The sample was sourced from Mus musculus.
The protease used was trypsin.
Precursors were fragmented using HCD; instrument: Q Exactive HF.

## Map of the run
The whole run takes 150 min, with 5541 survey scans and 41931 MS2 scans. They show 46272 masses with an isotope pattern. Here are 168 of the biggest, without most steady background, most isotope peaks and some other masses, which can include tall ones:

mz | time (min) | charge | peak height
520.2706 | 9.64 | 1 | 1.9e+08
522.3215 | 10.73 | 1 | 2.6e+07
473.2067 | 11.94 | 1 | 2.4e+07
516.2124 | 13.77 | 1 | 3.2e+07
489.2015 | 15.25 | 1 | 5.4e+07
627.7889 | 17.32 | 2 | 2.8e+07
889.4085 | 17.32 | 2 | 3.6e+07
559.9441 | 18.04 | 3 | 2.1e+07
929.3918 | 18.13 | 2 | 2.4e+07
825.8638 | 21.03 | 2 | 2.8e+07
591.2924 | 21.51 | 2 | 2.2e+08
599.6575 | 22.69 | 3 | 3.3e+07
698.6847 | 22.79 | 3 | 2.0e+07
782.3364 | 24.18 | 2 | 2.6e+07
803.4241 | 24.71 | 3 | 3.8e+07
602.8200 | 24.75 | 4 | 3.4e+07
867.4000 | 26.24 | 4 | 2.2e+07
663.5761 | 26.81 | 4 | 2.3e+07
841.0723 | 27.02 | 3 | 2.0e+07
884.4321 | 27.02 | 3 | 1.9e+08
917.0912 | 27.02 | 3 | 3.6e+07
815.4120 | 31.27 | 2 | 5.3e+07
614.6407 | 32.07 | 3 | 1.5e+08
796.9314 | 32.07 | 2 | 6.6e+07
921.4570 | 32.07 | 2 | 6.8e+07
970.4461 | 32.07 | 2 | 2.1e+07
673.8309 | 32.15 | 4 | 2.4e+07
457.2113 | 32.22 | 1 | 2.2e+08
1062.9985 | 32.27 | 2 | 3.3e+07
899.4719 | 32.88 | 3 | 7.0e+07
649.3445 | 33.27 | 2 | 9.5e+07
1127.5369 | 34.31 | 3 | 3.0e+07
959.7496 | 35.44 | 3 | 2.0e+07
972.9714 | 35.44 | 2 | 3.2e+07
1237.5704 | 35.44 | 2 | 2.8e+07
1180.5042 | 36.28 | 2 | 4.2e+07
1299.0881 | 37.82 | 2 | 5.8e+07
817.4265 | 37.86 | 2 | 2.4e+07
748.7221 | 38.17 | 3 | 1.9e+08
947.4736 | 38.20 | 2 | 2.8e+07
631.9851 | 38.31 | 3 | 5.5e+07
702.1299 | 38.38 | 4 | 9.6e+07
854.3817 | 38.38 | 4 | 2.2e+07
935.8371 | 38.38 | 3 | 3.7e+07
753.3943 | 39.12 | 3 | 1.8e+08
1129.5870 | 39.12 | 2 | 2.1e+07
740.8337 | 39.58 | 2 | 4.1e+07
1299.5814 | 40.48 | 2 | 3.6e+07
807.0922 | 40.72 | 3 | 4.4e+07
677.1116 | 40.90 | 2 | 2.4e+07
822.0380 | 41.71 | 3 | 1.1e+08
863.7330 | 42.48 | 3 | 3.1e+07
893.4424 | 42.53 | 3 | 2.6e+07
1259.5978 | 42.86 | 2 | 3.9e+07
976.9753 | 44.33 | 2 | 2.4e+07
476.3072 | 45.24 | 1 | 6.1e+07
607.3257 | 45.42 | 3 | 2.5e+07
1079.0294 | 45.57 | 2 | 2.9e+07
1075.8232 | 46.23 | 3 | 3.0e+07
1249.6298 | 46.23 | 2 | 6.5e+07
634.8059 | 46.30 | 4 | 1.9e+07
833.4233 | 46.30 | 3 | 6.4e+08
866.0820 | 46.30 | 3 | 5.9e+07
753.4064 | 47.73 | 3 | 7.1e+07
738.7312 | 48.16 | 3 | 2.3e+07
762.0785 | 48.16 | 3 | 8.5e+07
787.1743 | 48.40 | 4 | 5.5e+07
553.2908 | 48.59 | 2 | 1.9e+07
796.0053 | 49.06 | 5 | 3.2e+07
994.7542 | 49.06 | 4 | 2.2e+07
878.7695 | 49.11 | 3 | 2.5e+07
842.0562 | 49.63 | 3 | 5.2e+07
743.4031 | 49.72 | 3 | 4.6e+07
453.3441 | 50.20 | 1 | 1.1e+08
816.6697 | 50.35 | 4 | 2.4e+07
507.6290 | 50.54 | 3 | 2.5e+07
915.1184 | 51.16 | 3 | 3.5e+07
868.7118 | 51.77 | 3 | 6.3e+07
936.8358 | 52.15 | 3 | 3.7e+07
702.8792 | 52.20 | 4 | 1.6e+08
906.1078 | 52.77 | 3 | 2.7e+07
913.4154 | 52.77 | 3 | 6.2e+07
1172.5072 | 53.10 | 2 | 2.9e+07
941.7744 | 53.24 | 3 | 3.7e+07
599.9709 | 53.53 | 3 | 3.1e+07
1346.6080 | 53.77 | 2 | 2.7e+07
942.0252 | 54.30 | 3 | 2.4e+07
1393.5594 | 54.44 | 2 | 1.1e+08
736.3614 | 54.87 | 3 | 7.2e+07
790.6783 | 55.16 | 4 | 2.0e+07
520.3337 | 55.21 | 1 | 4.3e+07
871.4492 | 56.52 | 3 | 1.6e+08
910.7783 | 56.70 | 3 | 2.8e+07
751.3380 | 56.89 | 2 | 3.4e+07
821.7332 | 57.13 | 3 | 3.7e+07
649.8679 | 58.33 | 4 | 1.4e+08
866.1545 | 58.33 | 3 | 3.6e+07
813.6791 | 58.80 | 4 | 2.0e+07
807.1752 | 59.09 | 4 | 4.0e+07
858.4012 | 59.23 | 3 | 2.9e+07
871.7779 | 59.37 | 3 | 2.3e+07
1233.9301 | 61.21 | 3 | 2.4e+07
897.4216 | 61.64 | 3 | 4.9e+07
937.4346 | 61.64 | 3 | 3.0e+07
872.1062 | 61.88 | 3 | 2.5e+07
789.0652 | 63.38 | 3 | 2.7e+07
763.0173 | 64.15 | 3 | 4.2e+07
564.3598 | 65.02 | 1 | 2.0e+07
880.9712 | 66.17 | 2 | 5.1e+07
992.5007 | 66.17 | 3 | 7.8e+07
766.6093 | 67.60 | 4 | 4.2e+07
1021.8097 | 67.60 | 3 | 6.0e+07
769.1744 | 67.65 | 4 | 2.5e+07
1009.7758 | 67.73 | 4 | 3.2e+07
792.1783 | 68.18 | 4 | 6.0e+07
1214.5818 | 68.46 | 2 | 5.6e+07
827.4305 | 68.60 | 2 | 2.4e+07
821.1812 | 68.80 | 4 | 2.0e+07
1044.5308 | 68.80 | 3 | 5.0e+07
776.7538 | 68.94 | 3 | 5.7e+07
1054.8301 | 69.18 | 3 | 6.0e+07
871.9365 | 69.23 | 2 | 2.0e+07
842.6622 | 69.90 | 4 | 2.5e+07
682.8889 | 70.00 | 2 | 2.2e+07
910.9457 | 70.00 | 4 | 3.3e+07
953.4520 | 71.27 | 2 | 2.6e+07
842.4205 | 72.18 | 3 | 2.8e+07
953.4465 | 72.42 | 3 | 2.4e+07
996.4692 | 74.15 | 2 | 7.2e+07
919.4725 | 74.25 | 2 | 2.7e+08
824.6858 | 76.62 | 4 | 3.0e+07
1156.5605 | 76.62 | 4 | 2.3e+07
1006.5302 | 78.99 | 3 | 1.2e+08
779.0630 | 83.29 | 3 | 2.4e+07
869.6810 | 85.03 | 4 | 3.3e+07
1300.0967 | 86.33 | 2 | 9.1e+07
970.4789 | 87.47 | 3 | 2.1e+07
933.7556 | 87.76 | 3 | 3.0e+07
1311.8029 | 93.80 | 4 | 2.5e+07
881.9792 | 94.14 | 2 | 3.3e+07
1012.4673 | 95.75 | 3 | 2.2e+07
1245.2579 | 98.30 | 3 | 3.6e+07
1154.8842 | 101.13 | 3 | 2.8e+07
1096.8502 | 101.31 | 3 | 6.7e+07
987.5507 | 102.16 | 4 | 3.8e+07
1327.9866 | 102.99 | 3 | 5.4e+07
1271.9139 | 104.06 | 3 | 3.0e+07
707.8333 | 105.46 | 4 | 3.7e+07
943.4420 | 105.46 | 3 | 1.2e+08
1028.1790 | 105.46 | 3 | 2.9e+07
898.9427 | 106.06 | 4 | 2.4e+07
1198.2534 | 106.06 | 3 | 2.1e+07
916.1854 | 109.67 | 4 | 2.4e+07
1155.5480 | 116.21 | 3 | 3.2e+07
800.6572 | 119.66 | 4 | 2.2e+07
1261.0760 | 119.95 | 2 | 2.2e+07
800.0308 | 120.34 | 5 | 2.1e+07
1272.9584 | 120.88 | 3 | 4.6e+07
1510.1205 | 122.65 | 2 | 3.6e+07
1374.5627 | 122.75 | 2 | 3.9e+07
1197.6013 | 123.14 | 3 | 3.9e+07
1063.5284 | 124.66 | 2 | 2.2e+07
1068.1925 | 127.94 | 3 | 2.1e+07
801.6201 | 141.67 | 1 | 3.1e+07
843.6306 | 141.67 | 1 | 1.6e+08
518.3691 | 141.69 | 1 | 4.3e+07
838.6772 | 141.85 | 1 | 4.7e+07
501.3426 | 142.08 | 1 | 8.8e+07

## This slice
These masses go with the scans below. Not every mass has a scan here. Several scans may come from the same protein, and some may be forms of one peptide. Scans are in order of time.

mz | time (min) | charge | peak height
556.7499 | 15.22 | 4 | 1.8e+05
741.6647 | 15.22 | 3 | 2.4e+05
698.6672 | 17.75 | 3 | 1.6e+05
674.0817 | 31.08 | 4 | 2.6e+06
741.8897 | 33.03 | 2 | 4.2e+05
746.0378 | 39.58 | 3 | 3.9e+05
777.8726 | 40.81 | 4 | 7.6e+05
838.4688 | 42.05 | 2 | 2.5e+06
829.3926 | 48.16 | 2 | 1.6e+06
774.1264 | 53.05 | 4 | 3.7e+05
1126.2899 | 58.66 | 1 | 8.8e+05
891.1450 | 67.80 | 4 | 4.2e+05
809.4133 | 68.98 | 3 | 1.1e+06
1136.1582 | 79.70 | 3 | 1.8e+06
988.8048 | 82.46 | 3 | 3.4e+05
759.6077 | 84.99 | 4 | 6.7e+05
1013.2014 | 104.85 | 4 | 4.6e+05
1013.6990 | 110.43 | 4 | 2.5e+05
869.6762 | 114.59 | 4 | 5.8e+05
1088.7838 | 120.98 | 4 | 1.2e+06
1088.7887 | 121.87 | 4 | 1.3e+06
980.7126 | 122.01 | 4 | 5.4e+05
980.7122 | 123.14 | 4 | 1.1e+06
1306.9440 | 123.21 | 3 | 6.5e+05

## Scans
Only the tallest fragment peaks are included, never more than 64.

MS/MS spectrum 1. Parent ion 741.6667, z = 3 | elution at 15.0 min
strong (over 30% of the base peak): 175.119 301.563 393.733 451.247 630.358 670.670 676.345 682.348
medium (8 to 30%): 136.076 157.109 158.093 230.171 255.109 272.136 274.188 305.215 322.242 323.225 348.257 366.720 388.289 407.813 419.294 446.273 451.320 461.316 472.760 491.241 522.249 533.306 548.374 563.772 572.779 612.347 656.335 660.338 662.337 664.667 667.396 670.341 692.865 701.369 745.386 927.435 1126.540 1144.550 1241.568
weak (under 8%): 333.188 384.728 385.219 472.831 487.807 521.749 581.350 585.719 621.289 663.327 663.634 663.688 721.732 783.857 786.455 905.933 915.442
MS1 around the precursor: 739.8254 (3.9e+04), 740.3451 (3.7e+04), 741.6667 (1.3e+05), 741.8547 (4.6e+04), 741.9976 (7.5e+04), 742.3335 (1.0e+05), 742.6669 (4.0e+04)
What each peak is: 157.109 (y1-H2O) | 158.093 (y1-NH3) | 175.119 (y1) | 305.215 (tag ion) | 333.188 (y3) | 384.728 (y7-H2O(2+)) | 385.219 (y7-NH3(2+)) | 393.733 (y7(2+)) | 446.273 (y4) | 451.247 (y8(2+)) | 461.316 (b1) | 533.306 (y5) | 581.350 (b2-NH3) | 612.347 (y6-H2O) | 630.358 (y6) | 667.396 (b3-H2O) | 786.455 (y7)
Assignment: (tmtpro)-RHSS(ph)GS(ph)MDDRPSISAR, 0.30; or (tmtpro)-RHS(ph)S(ph)GSMDDRPSISAR, 0.30; or (tmtpro)-RHS(ph)SGS(ph)MDDRPSISAR, 0.30
Too few site-determining ions to place the modification firmly.

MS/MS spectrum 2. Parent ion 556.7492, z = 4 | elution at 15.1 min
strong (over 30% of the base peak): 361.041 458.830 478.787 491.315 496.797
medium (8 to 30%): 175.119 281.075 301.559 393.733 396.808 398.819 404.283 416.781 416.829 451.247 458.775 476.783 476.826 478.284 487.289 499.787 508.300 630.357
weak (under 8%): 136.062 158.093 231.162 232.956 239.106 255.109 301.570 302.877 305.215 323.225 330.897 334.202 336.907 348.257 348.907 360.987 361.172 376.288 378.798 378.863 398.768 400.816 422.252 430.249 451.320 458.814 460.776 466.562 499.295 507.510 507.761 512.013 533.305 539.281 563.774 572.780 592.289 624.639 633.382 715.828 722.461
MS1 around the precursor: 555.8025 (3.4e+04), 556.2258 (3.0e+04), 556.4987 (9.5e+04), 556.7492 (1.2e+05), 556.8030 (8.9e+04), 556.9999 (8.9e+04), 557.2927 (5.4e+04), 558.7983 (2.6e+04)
What each peak is: 158.093 (y1-NH3) | 175.119 (y1) | 231.162 (b1(2+)) | 305.215 (tag ion) | 334.202 (b3-H3PO4(2+)) | 393.733 (y7(2+)) | 451.247 (y8(2+)) | 533.305 (y5) | 630.357 (y6)
Assignment: (tmtpro)-RHS(ph)SGS(ph)MDDRPSISAR selected as M+1, 0.45; or (tmtpro)-RHS(ph)S(ph)GSMDDRPSISAR selected as M+1, 0.30; or (tmtpro)-RHSS(ph)GS(ph)MDDRPSISAR selected as M+1, 0.05
Too few site-determining ions to place the modification firmly.

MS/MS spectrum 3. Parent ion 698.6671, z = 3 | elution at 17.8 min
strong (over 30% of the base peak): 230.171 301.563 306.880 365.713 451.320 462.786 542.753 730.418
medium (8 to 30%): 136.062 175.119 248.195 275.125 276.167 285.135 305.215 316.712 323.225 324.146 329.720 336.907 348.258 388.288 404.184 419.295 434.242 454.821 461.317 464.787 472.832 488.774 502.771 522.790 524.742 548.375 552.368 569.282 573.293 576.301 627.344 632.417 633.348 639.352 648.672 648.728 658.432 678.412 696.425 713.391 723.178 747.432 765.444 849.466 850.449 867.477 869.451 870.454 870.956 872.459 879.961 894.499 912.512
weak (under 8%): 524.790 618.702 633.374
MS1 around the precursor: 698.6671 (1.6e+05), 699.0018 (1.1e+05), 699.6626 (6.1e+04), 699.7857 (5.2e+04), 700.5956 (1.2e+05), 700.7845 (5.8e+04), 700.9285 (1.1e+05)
What each peak is: 305.215 (tag ion) | 365.713 (b4(2+)) | 434.242 (b5(2+)) | 451.320 (y1) | 461.317 (b1) | 502.771 (b6(2+)) | 552.368 (y2) | 576.301 (b7(2+)) | 678.412 (y4-H3PO4) | 713.391 (b4-NH3) | 730.418 (b4) | 849.466 (b5-H2O) | 850.449 (b5-NH3) | 867.477 (b5)
Assignment: (tmtpro)-RGPDHHFS(ph)GS(ph)TK(tmtpro), 0.98

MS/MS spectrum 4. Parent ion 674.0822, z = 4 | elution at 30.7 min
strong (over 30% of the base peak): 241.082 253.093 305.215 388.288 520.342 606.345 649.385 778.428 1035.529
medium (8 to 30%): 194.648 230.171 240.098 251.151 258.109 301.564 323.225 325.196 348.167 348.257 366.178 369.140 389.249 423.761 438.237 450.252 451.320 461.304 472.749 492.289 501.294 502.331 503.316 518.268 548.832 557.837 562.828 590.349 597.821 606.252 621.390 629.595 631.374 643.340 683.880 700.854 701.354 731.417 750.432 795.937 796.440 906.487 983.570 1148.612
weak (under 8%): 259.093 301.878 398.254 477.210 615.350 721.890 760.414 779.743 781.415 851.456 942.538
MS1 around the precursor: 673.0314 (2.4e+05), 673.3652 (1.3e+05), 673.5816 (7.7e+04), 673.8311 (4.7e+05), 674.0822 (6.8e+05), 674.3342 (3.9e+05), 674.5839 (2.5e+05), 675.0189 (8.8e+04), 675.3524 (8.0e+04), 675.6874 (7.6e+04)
What each peak is: none made
Assignment: no confident match

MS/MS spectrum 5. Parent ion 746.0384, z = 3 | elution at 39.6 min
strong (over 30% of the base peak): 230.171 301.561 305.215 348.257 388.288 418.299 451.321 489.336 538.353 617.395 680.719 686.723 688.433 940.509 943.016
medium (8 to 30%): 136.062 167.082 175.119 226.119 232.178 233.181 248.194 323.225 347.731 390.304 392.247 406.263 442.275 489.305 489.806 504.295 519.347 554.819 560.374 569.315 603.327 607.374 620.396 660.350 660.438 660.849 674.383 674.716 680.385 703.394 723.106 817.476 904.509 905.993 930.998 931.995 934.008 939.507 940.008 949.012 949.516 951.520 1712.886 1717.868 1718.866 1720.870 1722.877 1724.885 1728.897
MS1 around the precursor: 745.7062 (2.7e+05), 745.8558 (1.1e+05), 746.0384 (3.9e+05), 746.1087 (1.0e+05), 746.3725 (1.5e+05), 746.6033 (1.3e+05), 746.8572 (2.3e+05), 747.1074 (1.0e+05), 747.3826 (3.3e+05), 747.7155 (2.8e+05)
What each peak is: 305.215 (tag ion) | 406.263 (b1) | 451.321 (y1) | 504.295 (b7(2+)) | 519.347 (b2) | 538.353 (y2) | 603.327 (b9-H3PO4(2+)) | 607.374 (y3-H3PO4) | 620.396 (b3) | 660.350 (b10-H3PO4(2+)) | 660.849 (b10-H3PO4(2+) 13C)
Assignment: (tmtpro)-TLTSGSRES(ph)NIS(ph)SK(tmtpro) selected as M+1, 0.30; or (tmtpro)-TLTS(ph)GSRESNIS(ph)SK(tmtpro) selected as M+1, 0.10
Too few site-determining ions to place the modification firmly.

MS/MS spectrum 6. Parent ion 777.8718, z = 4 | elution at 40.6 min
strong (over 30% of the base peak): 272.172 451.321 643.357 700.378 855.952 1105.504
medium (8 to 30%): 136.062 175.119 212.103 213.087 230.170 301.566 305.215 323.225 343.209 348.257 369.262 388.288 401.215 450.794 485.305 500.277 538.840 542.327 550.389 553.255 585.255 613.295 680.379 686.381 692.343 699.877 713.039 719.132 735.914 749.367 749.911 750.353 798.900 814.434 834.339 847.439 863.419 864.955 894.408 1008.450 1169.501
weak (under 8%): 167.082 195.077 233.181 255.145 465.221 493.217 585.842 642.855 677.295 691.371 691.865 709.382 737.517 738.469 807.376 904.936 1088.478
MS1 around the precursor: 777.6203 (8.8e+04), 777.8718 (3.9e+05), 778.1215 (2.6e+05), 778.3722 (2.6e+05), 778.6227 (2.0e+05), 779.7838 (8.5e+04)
What each peak is: 175.119 (y1) | 212.103 (internal-PN) | 255.145 (y2-NH3) | 272.172 (y2) | 305.215 (tag ion) | 369.262 (b1(2+)) | 401.215 (y3) | 450.794 (b2(2+)) | 485.305 (b3-H3PO4(2+)) | 493.217 (internal-PNSGH) | 542.327 (b4-H3PO4(2+)) | 553.255 (y10-CH4SO(2+)) | 585.255 (y10(2+)) | 585.842 (b5-H3PO4(2+)) | 613.295 (y5-CH4SO) | 643.357 (b6-H3PO4(2+)) | 677.295 (y5) | 692.343 (b6(2+)) | 700.378 (b7-H3PO4(2+)) | 737.517 (b1) | 749.367 (b7(2+)) | 749.911 (b8-H3PO4(2+)) | 750.353 (y6-CH4SO) | 798.900 (b8(2+)) | 807.376 (y7-CH4SO) | 814.434 (b9-H3PO4(2+)) | 863.419 (b9(2+)) | 864.955 (b10-H3PO4(2+)) | 894.408 (y8-CH4SO) | 904.936 (b10-H2O(2+)) | 1008.450 (y9-CH4SO) | 1105.504 (y10-CH4SO) | 1169.501 (y10)
Assignment: (tmtpro)-K(tmtpro)YS(ph)NSDNVETIPNSGHM(ox)EEPR, 0.98

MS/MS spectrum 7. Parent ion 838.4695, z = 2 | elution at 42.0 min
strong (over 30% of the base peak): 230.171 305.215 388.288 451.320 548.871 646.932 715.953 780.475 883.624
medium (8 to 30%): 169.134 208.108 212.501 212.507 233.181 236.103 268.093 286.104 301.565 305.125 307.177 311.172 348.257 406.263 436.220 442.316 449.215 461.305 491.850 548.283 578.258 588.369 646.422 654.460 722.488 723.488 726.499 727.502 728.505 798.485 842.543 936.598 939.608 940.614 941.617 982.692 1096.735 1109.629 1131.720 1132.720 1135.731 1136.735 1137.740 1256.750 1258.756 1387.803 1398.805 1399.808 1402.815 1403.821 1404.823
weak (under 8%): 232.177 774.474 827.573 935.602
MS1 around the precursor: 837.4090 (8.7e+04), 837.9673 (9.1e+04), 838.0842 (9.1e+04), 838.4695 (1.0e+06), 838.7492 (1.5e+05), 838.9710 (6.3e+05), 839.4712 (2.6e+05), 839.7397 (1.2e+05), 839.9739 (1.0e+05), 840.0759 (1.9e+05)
What each peak is: 286.104 (b3-H3PO4) | 305.215 (tag ion) | 311.172 (internal-PVN) | 451.320 (y1) | 548.871 (y4(2+)) | 646.422 (internal-NVK(tmtpro)) | 646.932 (y6(2+)) | 842.543 (internal-PVNVK(tmtpro)) | 883.624 (y2) | 982.692 (y3) | 1096.735 (y4)
Assignment: (ac)-SSS(ph)PVNVK(tmtpro)K(tmtpro), 0.80; or (ac)-SS(ph)SPVNVK(tmtpro)K(tmtpro), 0.10; or (ac)-S(ph)SSPVNVK(tmtpro)K(tmtpro), 0.10
Too few site-determining ions to place the modification firmly.

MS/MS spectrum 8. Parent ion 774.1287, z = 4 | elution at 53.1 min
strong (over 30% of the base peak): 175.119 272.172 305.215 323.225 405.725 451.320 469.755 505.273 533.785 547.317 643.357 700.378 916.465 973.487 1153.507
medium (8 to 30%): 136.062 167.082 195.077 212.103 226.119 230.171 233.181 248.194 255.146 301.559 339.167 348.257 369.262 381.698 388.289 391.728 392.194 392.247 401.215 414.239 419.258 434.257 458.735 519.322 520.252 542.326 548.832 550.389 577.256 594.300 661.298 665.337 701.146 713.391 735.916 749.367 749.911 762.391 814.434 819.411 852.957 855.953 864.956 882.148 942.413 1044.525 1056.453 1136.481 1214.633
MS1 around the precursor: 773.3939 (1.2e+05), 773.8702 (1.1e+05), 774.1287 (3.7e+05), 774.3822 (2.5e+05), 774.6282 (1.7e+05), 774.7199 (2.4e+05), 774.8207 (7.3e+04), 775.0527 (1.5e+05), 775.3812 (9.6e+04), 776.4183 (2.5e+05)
What each peak is: 175.119 (y1) | 255.146 (y2-NH3) | 272.172 (y2) | 305.215 (tag ion) | 369.262 (b1(2+)) | 401.215 (y3) | 542.326 (b4-H3PO4(2+)) | 577.256 (y10(2+)) | 643.357 (b6-H3PO4(2+)) | 661.298 (y5) | 700.378 (b7-H3PO4(2+)) | 749.367 (b7(2+)) | 749.911 (b8-H3PO4(2+)) | 814.434 (b9-H3PO4(2+)) | 864.956 (b10-H3PO4(2+)) | 942.413 (y8) | 1056.453 (y9) | 1136.481 (y10-NH3) | 1153.507 (y10)
Assignment: (tmtpro)-K(tmtpro)YS(ph)NSDNVETIPNSGHMEEPR selected as M+1, 0.80; or (tmtpro)-K(tmtpro)YSNS(ph)DNVETIPNSGHMEEPR selected as M+1, 0.10
Too few site-determining ions to place the modification firmly.

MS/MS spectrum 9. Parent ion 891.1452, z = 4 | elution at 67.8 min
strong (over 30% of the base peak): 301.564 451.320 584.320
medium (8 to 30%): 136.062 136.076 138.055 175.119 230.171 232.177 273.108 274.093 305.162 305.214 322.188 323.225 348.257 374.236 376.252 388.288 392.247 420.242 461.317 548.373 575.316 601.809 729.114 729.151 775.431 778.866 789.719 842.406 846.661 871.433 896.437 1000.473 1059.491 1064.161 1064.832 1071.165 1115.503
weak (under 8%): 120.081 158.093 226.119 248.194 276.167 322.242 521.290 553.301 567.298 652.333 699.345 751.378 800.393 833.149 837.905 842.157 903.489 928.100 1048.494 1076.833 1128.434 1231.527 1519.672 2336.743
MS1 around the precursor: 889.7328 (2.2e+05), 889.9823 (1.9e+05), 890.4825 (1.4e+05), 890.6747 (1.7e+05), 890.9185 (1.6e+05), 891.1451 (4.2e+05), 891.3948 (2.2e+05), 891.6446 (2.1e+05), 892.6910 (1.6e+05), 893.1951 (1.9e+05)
What each peak is: 120.081 (immonium F) | 136.076 (immonium Y) | 158.093 (y1-NH3) | 175.119 (y1) | 305.162 (y2-NH3) | 305.214 (tag ion) | 322.188 (y2) | 461.317 (b1) | 567.298 (b8(2+)) | 584.320 (y4) | 601.809 (b9-H3PO4(2+)) | 652.333 (b10-H3PO4(2+)) | 699.345 (y5) | 800.393 (y6) | 871.433 (y7) | 896.437 (y12(2+)) | 1000.473 (y8) | 1115.503 (y9)
Assignment: (tmtpro)-RSPQGSSES(ph)TSS(ph)DK(tmtpro)EDDEATDYVFR, 0.25; or (tmtpro)-RSPQGSSES(ph)TS(ph)SDK(tmtpro)EDDEATDYVFR, 0.20; or (tmtpro)-RS(ph)PQGSSESTSS(ph)DK(tmtpro)EDDEATDYVFR, 0.15; or (tmtpro)-RS(ph)PQGSSESTS(ph)SDK(tmtpro)EDDEATDYVFR, 0.10
Too few site-determining ions to place the modification firmly.

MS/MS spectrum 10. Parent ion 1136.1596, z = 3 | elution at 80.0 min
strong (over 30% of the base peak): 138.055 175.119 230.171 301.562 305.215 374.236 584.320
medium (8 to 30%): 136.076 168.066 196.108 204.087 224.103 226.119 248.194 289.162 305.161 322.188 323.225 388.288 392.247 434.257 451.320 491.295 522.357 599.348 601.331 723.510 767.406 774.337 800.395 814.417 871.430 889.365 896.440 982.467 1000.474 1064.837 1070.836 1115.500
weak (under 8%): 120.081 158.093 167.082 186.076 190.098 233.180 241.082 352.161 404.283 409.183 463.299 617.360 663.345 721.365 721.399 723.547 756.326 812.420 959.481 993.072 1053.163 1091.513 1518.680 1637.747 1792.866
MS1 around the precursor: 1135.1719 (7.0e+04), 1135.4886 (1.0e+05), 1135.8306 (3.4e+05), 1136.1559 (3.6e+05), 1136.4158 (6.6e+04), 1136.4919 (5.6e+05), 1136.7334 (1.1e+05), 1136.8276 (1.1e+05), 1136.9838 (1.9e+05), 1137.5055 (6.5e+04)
What each peak is: 120.081 (immonium F) | 136.076 (immonium Y) | 158.093 (y1-NH3) | 175.119 (y1) | 305.161 (y2-NH3) | 305.215 (tag ion) | 322.188 (y2) | 392.247 (b1) | 584.320 (y4) | 599.348 (b3-H2O) | 617.360 (b3) | 800.395 (y6) | 871.430 (y7) | 896.440 (y12(2+)) | 959.481 (b7-H3PO4) | 982.467 (y8-H2O) | 1000.474 (y8) | 1091.513 (y16(2+)) | 1115.500 (y9)
Assignment: (tmtpro)-SPQGS(ph)SES(ph)TSSDK(tmtpro)EDDEATDYVFR selected as M+1, 0.40; or (tmtpro)-SPQGSS(ph)ES(ph)TSSDK(tmtpro)EDDEATDYVFR selected as M+1, 0.25; or (tmtpro)-SPQGS(ph)S(ph)ESTSSDK(tmtpro)EDDEATDYVFR selected as M+1, 0.05
Too few site-determining ions to place the modification firmly.

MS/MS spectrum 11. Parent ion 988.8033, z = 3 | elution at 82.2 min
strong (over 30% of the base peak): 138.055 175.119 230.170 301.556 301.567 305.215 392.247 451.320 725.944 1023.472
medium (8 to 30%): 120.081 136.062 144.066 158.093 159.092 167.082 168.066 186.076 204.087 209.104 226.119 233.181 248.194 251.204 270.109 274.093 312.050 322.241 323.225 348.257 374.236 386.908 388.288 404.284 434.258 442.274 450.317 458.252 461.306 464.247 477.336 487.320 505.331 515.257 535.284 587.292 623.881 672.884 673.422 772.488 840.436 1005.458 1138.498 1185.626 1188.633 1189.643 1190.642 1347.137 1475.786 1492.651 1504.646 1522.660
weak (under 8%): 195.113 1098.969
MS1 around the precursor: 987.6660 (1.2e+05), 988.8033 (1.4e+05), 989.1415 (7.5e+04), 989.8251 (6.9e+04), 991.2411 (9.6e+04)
What each peak is: 120.081 (immonium F) | 158.093 (y1-NH3) | 175.119 (y1) | 270.109 (internal-PGD) | 305.215 (tag ion) | 392.247 (b1) | 458.252 (internal-FRPG) | 464.247 (y4) | 477.336 (a2) | 487.320 (b2-H2O) | 505.331 (b2) | 535.284 (y5) | 672.884 (b10(2+)) | 673.422 (b4) | 772.488 (b5) | 840.436 (b13-H2O(2+)) | 1005.458 (y10-H2O) | 1023.472 (y10) | 1138.498 (y11) | 1522.660 (y15-H3PO4)
Assignment: (tmtpro)-SLPAVFRPGDSS(ph)VEDGQSSEATTSR, 0.45; or (tmtpro)-SLPAVFRPGDS(ph)SVEDGQSSEATTSR, 0.45
Too few site-determining ions to place the modification firmly.

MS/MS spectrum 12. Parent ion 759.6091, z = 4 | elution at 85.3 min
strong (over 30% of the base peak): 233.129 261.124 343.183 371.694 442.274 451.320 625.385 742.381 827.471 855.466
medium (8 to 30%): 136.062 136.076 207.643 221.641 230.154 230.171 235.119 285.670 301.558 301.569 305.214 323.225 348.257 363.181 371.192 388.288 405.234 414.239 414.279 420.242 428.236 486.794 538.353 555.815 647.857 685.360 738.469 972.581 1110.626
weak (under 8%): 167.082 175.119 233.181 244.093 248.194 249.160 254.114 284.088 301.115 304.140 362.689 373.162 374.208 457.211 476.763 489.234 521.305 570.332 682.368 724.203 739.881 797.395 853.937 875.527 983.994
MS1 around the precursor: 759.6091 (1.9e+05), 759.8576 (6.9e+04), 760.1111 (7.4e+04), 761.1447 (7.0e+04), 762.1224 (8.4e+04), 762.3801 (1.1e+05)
What each peak is: 136.076 (immonium Y) | 221.641 (b1(2+)) | 233.129 (internal-PY-CO) | 235.119 (internal-PH) | 244.093 (internal-QD) | 261.124 (internal-PY) | 285.670 (b2(2+)) | 301.115 (internal-QDG) | 305.214 (tag ion) | 343.183 (b3(2+)) | 362.689 (b4-H2O(2+)) | 363.181 (b4-NH3(2+)) | 371.694 (b4(2+)) | 374.208 (internal-LPY) | 414.279 (a1) | 428.236 (b5(2+)) | 442.274 (b1) | 451.320 (y1) | 476.763 (b6(2+)) | 486.794 (y6(2+)) | 489.234 (internal-PYID) | 521.305 (y7-H3PO4(2+)) | 538.353 (y2) | 570.332 (b2) | 625.385 (y3) | 685.360 (b3) | 738.469 (y4) | 742.381 (b4) | 827.471 (a5) | 855.466 (b5) | 875.527 (y5) | 972.581 (y6)
Assignment: (tmtpro)-HQDGLPYIDDS(ph)PSSS(ph)PHLSSK(tmtpro), 0.45; or (tmtpro)-HQDGLPYIDDSPSS(ph)S(ph)PHLSSK(tmtpro), 0.15; or (tmtpro)-HQDGLPY(ph)IDDSPSSS(ph)PHLSSK(tmtpro), 0.15; or (tmtpro)-HQDGLPYIDDSPS(ph)SS(ph)PHLSSK(tmtpro), 0.10
Too few site-determining ions to place the modification firmly.

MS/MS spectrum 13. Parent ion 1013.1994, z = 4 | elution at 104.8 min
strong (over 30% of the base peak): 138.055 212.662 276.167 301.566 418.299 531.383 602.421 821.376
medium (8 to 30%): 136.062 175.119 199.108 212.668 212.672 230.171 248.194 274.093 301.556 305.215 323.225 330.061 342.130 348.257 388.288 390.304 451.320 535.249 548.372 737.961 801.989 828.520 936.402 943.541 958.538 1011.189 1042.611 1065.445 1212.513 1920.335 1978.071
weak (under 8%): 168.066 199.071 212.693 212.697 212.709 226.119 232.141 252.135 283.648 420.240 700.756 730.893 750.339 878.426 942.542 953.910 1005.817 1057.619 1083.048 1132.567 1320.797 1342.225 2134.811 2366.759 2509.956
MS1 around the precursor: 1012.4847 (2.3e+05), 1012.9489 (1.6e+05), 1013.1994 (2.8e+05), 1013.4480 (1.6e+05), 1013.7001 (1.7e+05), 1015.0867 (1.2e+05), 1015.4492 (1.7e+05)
What each peak is: 175.119 (y1) | 276.167 (y2) | 305.215 (tag ion) | 342.130 (internal-PED) | 390.304 (a1) | 418.299 (b1) | 531.383 (b2) | 535.249 (y5) | 602.421 (b3) | 737.961 (b8(2+)) | 750.339 (y7) | 801.989 (b9(2+)) | 821.376 (y8) | 828.520 (b5) | 936.402 (y9) | 942.542 (b12-H3PO4(2+)) | 943.541 (b6) | 1042.611 (b7) | 1065.445 (y10) | 1212.513 (y11)
Assignment: [+304.2071]-LLAPEDVK[+304.2071]QS[+79.9663]PDEFC[+58.0055]HS[+79.9663]DFEDASQGSDTR, 0.90

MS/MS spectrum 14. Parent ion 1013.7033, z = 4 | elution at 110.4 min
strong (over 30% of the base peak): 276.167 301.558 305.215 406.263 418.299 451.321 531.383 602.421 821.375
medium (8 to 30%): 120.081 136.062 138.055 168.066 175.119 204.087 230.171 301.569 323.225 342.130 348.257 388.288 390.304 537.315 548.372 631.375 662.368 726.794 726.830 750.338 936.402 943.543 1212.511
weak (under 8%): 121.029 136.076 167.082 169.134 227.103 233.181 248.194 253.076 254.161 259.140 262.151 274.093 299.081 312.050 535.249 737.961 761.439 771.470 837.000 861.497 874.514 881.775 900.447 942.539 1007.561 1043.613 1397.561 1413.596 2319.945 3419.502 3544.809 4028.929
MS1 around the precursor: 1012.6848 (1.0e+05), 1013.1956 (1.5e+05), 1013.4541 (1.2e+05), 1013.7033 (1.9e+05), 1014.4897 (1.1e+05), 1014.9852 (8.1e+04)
What each peak is: 120.081 (immonium F) | 175.119 (y1) | 227.103 (internal-PE) | 259.140 (y2-NH3) | 276.167 (y2) | 299.081 (internal-C[+58.0055]H) | 305.215 (tag ion) | 342.130 (internal-PED) | 390.304 (a1) | 418.299 (b1) | 531.383 (b2) | 535.249 (y5) | 602.421 (b3) | 737.961 (b8(2+)) | 750.338 (y7) | 821.375 (y8) | 936.402 (y9) | 942.539 (b12-H3PO4(2+)) | 943.543 (b6) | 1212.511 (y11)
Assignment: [+304.2071]-LLAPEDVK[+304.2071]QS[+79.9663]PDEFC[+58.0055]HS[+79.9663]DFEDASQGSDTR selected as M+2, 0.90

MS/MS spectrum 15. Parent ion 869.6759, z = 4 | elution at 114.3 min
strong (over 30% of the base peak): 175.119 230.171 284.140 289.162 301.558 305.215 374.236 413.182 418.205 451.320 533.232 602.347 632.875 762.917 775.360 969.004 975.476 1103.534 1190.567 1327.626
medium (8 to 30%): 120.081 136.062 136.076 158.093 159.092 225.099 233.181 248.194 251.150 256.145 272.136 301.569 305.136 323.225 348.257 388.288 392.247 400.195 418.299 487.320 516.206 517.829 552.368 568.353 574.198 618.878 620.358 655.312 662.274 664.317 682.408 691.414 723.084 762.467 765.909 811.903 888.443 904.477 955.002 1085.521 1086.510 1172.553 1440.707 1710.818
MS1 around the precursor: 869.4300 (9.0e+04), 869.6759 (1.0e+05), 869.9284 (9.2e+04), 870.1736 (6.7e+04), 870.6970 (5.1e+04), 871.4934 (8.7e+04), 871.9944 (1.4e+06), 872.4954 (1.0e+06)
What each peak is: 158.093 (y1-NH3) | 159.092 (immonium W) | 175.119 (y1) | 225.099 (internal-HS) | 251.150 (internal-IH) | 256.145 (internal-PW-CO) | 272.136 (y2-NH3) | 284.140 (internal-PW) | 289.162 (y2) | 305.215 (tag ion) | 400.195 (y3-H2O) | 413.182 (internal-PWE) | 418.205 (y3) | 487.320 (b2-H3PO4) | 516.206 (y4-NH3) | 517.829 (b4-H3PO4(2+)) | 533.232 (y4) | 568.353 (b5-H3PO4(2+)) | 574.198 (internal-C[+58.0055]PWE) | 602.347 (b3-H3PO4) | 632.875 (b6-H3PO4(2+)) | 655.312 (y11-H2O(2+)) | 662.274 (y5) | 664.317 (y11(2+)) | 682.408 (b7-H3PO4(2+)) | 762.467 (internal-IDK[+304.2071]T) | 762.917 (b8-H3PO4(2+)) | 775.360 (y6) | 811.903 (b8(2+)) | 888.443 (y7) | 904.477 (b10-H3PO4(2+)) | 969.004 (b11-H3PO4(2+)) | 975.476 (y8) | 1085.521 (y9-H2O) | 1086.510 (y9-NH3) | 1103.534 (y9) | 1172.553 (y10-H2O) | 1190.567 (y10) | 1327.626 (y11) | 1440.707 (y12)
Assignment: [+304.2071]-S[+79.9663]IDK[+304.2071]TEVC[+58.0055]PWEIHSQSLLEDENR selected as M+1, 0.80; or [+304.2071]-SIDK[+304.2071]T[+79.9663]EVC[+58.0055]PWEIHSQSLLEDENR selected as M+1, 0.10
Too few site-determining ions to place the modification firmly.

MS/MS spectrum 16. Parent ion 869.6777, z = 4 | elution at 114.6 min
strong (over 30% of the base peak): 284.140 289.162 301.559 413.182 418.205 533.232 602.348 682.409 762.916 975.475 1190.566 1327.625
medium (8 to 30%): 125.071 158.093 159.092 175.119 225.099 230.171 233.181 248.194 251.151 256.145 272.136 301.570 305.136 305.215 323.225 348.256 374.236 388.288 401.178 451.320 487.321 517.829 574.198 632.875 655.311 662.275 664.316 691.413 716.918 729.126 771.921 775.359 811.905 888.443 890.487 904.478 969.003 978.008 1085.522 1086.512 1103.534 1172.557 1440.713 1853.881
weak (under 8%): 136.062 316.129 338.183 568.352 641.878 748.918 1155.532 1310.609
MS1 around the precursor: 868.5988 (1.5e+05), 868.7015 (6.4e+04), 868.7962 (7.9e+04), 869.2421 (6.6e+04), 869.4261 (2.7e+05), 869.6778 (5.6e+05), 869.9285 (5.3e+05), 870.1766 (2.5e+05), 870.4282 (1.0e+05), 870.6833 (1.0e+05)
What each peak is: 158.093 (y1-NH3) | 159.092 (immonium W) | 175.119 (y1) | 225.099 (internal-HS) | 251.151 (internal-IH) | 256.145 (internal-PW-CO) | 272.136 (y2-NH3) | 284.140 (internal-PW) | 289.162 (y2) | 305.215 (tag ion) | 316.129 (internal-WE) | 338.183 (internal-IHS) | 401.178 (y3-NH3) | 413.182 (internal-PWE) | 418.205 (y3) | 487.321 (b2-H3PO4) | 517.829 (b4-H3PO4(2+)) | 533.232 (y4) | 568.352 (b5-H3PO4(2+)) | 574.198 (internal-C[+58.0055]PWE) | 602.348 (b3-H3PO4) | 632.875 (b6-H3PO4(2+)) | 655.311 (y11-H2O(2+)) | 662.275 (y5) | 664.316 (y11(2+)) | 682.409 (b7-H3PO4(2+)) | 762.916 (b8-H3PO4(2+)) | 775.359 (y6) | 811.905 (b8(2+)) | 888.443 (y7) | 904.478 (b10-H3PO4(2+)) | 969.003 (b11-H3PO4(2+)) | 975.475 (y8) | 1085.522 (y9-H2O) | 1086.512 (y9-NH3) | 1103.534 (y9) | 1172.557 (y10-H2O) | 1190.566 (y10) | 1310.609 (y11-NH3) | 1327.625 (y11) | 1440.713 (y12)
Assignment: [+304.2071]-S[+79.9663]IDK[+304.2071]TEVC[+58.0055]PWEIHSQSLLEDENR selected as M+1, 0.90

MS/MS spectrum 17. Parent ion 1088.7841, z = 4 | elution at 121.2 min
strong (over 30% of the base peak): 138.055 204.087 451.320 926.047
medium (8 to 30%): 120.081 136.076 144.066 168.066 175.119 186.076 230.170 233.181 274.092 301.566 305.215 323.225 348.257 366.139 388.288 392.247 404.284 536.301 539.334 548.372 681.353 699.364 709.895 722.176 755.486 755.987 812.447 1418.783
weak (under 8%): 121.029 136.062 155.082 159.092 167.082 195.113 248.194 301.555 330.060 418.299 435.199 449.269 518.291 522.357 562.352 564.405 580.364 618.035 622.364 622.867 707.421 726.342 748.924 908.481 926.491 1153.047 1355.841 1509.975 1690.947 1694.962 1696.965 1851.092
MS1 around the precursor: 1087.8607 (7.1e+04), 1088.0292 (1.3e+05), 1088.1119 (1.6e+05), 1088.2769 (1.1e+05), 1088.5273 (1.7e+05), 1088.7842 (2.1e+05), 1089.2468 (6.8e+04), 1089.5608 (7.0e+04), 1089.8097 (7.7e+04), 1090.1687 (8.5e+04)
What each peak is: 136.076 (immonium Y) | 159.092 (immonium W) | 305.215 (tag ion) | 392.247 (b1) | 449.269 (b2) | 451.320 (y1) | 518.291 (b3-H2O) | 536.301 (b3) | 681.353 (b4-H2O) | 699.364 (b4) | 726.342 (internal-PEDIRD) | 755.486 (y7(2+)) | 755.987 (y7(2+) 13C) | 812.447 (b5) | 908.481 (b6-H2O) | 926.047 (y10(2+)) | 926.491 (b6) | 1509.975 (y7) | 1851.092 (y10)
Assignment: (tmtpro)-SGSYLNS(ph)S(ph)INSAWSEHSLDPEDIRDELK(tmtpro)K(tmtpro) selected as M+2, 0.15; or (tmtpro)-SGSYLNS(ph)SINS(ph)AWSEHSLDPEDIRDELK(tmtpro)K(tmtpro) selected as M+2, 0.10; or (tmtpro)-SGSYLNS(ph)SINSAWS(ph)EHSLDPEDIRDELK(tmtpro)K(tmtpro) selected as M+2, 0.10; or (tmtpro)-SGSYLNSS(ph)INS(ph)AWSEHSLDPEDIRDELK(tmtpro)K(tmtpro) selected as M+2, 0.10
Too few site-determining ions to place the modification firmly.

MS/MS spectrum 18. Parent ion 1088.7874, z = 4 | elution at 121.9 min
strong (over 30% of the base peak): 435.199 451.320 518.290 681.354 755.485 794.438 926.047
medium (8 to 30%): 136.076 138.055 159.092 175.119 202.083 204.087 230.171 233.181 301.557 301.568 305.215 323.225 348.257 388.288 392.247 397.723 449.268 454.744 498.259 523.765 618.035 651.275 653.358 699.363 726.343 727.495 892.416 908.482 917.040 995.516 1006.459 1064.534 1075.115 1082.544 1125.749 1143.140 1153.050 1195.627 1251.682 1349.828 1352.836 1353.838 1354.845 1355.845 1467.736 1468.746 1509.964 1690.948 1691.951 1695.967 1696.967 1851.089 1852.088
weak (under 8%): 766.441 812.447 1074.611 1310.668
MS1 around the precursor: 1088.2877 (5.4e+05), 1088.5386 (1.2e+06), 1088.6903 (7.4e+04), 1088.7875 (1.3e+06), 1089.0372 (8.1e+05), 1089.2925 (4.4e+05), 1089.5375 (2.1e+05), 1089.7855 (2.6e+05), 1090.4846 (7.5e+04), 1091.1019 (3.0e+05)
What each peak is: 136.076 (immonium Y) | 159.092 (immonium W) | 202.083 (internal-NS) | 305.215 (tag ion) | 392.247 (b1) | 449.268 (b2) | 451.320 (y1) | 518.290 (b3-H3PO4) | 681.354 (b4-H3PO4) | 726.343 (internal-PEDIRD) | 755.485 (y7(2+)) | 794.438 (b5-H3PO4) | 892.416 (b5) | 908.482 (b6-H3PO4) | 917.040 (y10-H2O(2+)) | 926.047 (y10(2+)) | 995.516 (b7-H3PO4) | 1006.459 (b6) | 1074.611 (y13-H3PO4(2+)) | 1075.115 (y13-H3PO4(2+) 13C) | 1082.544 (b8-H3PO4) | 1125.749 (y4) | 1143.140 (y14-H3PO4(2+)) | 1195.627 (b9-H3PO4) | 1467.736 (b12-H3PO4) | 1468.746 (b12-H3PO4 13C) | 1509.964 (y7) | 1851.089 (y10) | 1852.088 (y10 13C)
Assignment: (tmtpro)-SGS(ph)YLNSSINSAWSEHS(ph)LDPEDIRDELK(tmtpro)K(tmtpro) selected as M+2, 0.95

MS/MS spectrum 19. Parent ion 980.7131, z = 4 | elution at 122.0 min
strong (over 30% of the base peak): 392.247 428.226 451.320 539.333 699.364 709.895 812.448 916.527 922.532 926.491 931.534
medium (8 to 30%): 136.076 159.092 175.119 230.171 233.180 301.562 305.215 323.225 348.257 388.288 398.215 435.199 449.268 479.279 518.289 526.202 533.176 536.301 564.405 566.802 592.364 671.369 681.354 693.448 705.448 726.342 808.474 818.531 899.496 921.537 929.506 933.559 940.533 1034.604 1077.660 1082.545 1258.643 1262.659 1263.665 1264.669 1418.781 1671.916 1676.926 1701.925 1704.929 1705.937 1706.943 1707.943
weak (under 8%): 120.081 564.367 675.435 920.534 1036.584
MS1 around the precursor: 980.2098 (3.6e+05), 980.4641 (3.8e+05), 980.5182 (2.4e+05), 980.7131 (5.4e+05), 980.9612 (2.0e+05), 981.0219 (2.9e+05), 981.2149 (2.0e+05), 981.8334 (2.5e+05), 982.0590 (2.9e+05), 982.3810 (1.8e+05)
What each peak is: 136.076 (immonium Y) | 159.092 (immonium W) | 305.215 (tag ion) | 392.247 (b1) | 449.268 (b2) | 451.320 (y1) | 518.289 (b3-H2O) | 536.301 (b3) | 539.333 (y6(2+)) | 564.405 (y2) | 671.369 (a4) | 675.435 (y3-H2O) | 681.354 (b4-H2O) | 693.448 (y3) | 699.364 (b4) | 709.895 (y9(2+)) | 726.342 (internal-PEDIRD) | 808.474 (y4) | 812.448 (b5) | 926.491 (b6) | 1077.660 (y6) | 1082.545 (b8-H3PO4) | 1418.781 (y9)
Assignment: (tmtpro)-SGSYLNSS(ph)INSAWS(ph)EHSLDPEDIRDELK(tmtpro) selected as M+2, 0.15; or (tmtpro)-SGSYLNSS(ph)INS(ph)AWSEHSLDPEDIRDELK(tmtpro) selected as M+2, 0.15; or (tmtpro)-SGSYLNSS(ph)INSAWSEHS(ph)LDPEDIRDELK(tmtpro) selected as M+2, 0.15; or (tmtpro)-SGSYLNS(ph)SINSAWS(ph)EHSLDPEDIRDELK(tmtpro) selected as M+2, 0.10
Too few site-determining ions to place the modification firmly.

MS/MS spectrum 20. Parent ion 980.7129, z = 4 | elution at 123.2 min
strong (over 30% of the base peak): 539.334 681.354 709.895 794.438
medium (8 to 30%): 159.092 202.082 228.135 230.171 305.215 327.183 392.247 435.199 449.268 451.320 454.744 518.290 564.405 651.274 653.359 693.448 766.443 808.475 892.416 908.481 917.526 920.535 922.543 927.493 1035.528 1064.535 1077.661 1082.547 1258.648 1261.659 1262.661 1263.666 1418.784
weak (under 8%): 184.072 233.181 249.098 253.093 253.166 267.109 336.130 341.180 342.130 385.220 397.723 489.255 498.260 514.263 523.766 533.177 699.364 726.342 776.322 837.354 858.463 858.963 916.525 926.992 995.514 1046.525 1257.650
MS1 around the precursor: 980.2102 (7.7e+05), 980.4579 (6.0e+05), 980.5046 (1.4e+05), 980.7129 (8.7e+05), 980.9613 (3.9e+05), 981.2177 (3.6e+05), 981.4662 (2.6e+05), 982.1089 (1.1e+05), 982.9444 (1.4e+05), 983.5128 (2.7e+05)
What each peak is: 159.092 (immonium W) | 184.072 (internal-NS-H2O) | 202.082 (internal-NS) | 228.135 (internal-LN) | 249.098 (internal-EH-H2O) | 267.109 (internal-EH) | 305.215 (tag ion) | 342.130 (internal-DPE) | 385.220 (internal-DIR) | 392.247 (b1) | 449.268 (b2) | 451.320 (y1) | 514.263 (internal-EDIR) | 518.290 (b3-H3PO4) | 533.177 (internal-HS(ph)LD) | 539.334 (y6(2+)) | 564.405 (y2) | 681.354 (b4-H3PO4) | 693.448 (y3) | 709.895 (y9(2+)) | 726.342 (internal-PEDIRD) | 794.438 (b5-H3PO4) | 808.475 (y4) | 858.463 (y12-H3PO4(2+)) | 858.963 (y12-H3PO4(2+) 13C) | 892.416 (b5) | 908.481 (b6-H3PO4) | 926.992 (y13-H3PO4(2+)) | 927.493 (y13-H3PO4(2+) 13C) | 995.514 (b7-H3PO4) | 1077.661 (y6) | 1082.547 (b8-H3PO4) | 1418.784 (y9)
Assignment: (tmtpro)-SGS(ph)YLNSSINSAWSEHS(ph)LDPEDIRDELK(tmtpro) selected as M+2, 0.95

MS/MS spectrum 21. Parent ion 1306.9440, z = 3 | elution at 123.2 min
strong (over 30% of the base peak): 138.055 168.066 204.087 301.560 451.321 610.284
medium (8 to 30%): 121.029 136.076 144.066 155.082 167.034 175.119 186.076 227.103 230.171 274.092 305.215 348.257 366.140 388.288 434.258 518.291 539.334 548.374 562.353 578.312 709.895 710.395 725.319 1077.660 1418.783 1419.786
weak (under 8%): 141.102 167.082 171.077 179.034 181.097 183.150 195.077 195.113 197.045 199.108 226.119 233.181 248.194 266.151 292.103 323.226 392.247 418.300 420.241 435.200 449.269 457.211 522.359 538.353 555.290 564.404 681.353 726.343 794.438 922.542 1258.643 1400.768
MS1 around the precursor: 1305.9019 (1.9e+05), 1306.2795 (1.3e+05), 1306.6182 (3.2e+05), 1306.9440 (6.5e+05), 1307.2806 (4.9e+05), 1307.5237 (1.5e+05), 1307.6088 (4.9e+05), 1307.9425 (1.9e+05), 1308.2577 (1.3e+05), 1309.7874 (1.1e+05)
What each peak is: 136.076 (immonium Y) | 305.215 (tag ion) | 392.247 (b1) | 449.269 (b2) | 451.321 (y1) | 518.291 (b3-H3PO4) | 539.334 (y6(2+)) | 564.404 (y2) | 681.353 (b4-H3PO4) | 709.895 (y9(2+)) | 710.395 (y9(2+) 13C) | 794.438 (b5-H3PO4) | 1077.660 (y6) | 1400.768 (y9-H2O) | 1418.783 (y9) | 1419.786 (y9 13C)
Assignment: (tmtpro)-SGS(ph)YLNS(ph)SINSAWSEHSLDPEDIRDELK(tmtpro) selected as M+1, 0.30; or (tmtpro)-SGS(ph)YLNSS(ph)INSAWSEHSLDPEDIRDELK(tmtpro) selected as M+1, 0.20; or (tmtpro)-SGS(ph)YLNSSINS(ph)AWSEHSLDPEDIRDELK(tmtpro) selected as M+1, 0.15; or (tmtpro)-SGS(ph)YLNSSINSAWS(ph)EHSLDPEDIRDELK(tmtpro) selected as M+1, 0.15
Too few site-determining ions to place the modification firmly.

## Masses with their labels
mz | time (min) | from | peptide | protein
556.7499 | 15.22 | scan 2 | (tmtpro)-RHS(ph)SGS(ph)MDDRPSISAR selected as M+1 (site uncertain) | Sgsm1
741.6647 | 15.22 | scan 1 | (tmtpro)-RHSS(ph)GS(ph)MDDRPSISAR (site uncertain) | Sgsm1
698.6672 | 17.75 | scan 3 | (tmtpro)-RGPDHHFS(ph)GS(ph)TK(tmtpro) | Gpr158
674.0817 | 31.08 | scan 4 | unlabelled | -
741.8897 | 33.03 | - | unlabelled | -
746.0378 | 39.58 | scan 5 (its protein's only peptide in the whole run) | (tmtpro)-TLTSGSRES(ph)NIS(ph)SK(tmtpro) selected as M+1 (only a guess) | Kctd16, if the peptide is right (rests on one peptide)
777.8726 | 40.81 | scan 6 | (tmtpro)-K(tmtpro)YS(ph)NSDNVETIPNSGHM(ox)EEPR | Gpr158
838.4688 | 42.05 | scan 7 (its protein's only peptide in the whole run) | (ac)-SSS(ph)PVNVK(tmtpro)K(tmtpro) (site uncertain) | Hnrnpu (rests on one peptide)
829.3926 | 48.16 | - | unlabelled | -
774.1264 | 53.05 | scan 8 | (tmtpro)-K(tmtpro)YS(ph)NSDNVETIPNSGHMEEPR selected as M+1 (site uncertain) | Gpr158
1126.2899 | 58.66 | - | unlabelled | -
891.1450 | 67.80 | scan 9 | (tmtpro)-RSPQGSSES(ph)TSS(ph)DK(tmtpro)EDDEATDYVFR (only a guess) | Sgsm1, if the peptide is right
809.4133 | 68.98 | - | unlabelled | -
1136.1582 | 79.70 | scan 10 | (tmtpro)-SPQGS(ph)SES(ph)TSSDK(tmtpro)EDDEATDYVFR selected as M+1 (only a guess) | Sgsm1, if the peptide is right
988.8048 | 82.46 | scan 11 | (tmtpro)-SLPAVFRPGDSS(ph)VEDGQSSEATTSR (site uncertain) | Sgsm1
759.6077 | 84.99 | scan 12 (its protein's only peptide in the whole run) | (tmtpro)-HQDGLPYIDDS(ph)PSSS(ph)PHLSSK(tmtpro) (site uncertain) | Bcr (rests on one peptide)
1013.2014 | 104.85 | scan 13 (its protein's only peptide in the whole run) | [+304.2071]-LLAPEDVK[+304.2071]QS[+79.9663]PDEFC[+58.0055]HS[+79.9663]DFEDASQGSDTR | Kctd16 (rests on one peptide)
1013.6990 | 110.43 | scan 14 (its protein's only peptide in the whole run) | [+304.2071]-LLAPEDVK[+304.2071]QS[+79.9663]PDEFC[+58.0055]HS[+79.9663]DFEDASQGSDTR selected as M+2 | Kctd16 (rests on one peptide)
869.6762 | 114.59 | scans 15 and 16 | [+304.2071]-S[+79.9663]IDK[+304.2071]TEVC[+58.0055]PWEIHSQSLLEDENR selected as M+1 | Gpr158
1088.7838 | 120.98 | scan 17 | (tmtpro)-SGSYLNS(ph)S(ph)INSAWSEHSLDPEDIRDELK(tmtpro)K(tmtpro) selected as M+2 (only a guess) | Gpr158, if the peptide is right
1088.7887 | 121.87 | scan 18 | (tmtpro)-SGS(ph)YLNSSINSAWSEHS(ph)LDPEDIRDELK(tmtpro)K(tmtpro) selected as M+2 | Gpr158
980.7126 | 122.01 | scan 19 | (tmtpro)-SGSYLNSS(ph)INSAWS(ph)EHSLDPEDIRDELK(tmtpro) selected as M+2 (only a guess) | Gpr158, if the peptide is right
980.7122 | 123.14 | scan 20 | (tmtpro)-SGS(ph)YLNSSINSAWSEHS(ph)LDPEDIRDELK(tmtpro) selected as M+2 | Gpr158
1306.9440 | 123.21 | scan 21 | (tmtpro)-SGS(ph)YLNS(ph)SINSAWSEHSLDPEDIRDELK(tmtpro) selected as M+1 (only a guess) | Gpr158, if the peptide is right

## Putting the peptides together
- Scans 1, 2 and 11: 2 peptides of Small G protein signaling modulator 1 (Sgsm1, Q8BPQ7). These scans cover residues 227-242 and 744-768 of its 1093 residues. Scans 9 and 10 may belong here too.
- Scans 3, 6, 8, 15, 16, 18 and 20: 5 peptides of Metabotropic glycine receptor (Gpr158, Q8C419). These scans cover residues 372-383, 692-720, 942-962 and 1059-1081 of its 1200 residues. Scans 17, 19 and 21 may belong here too.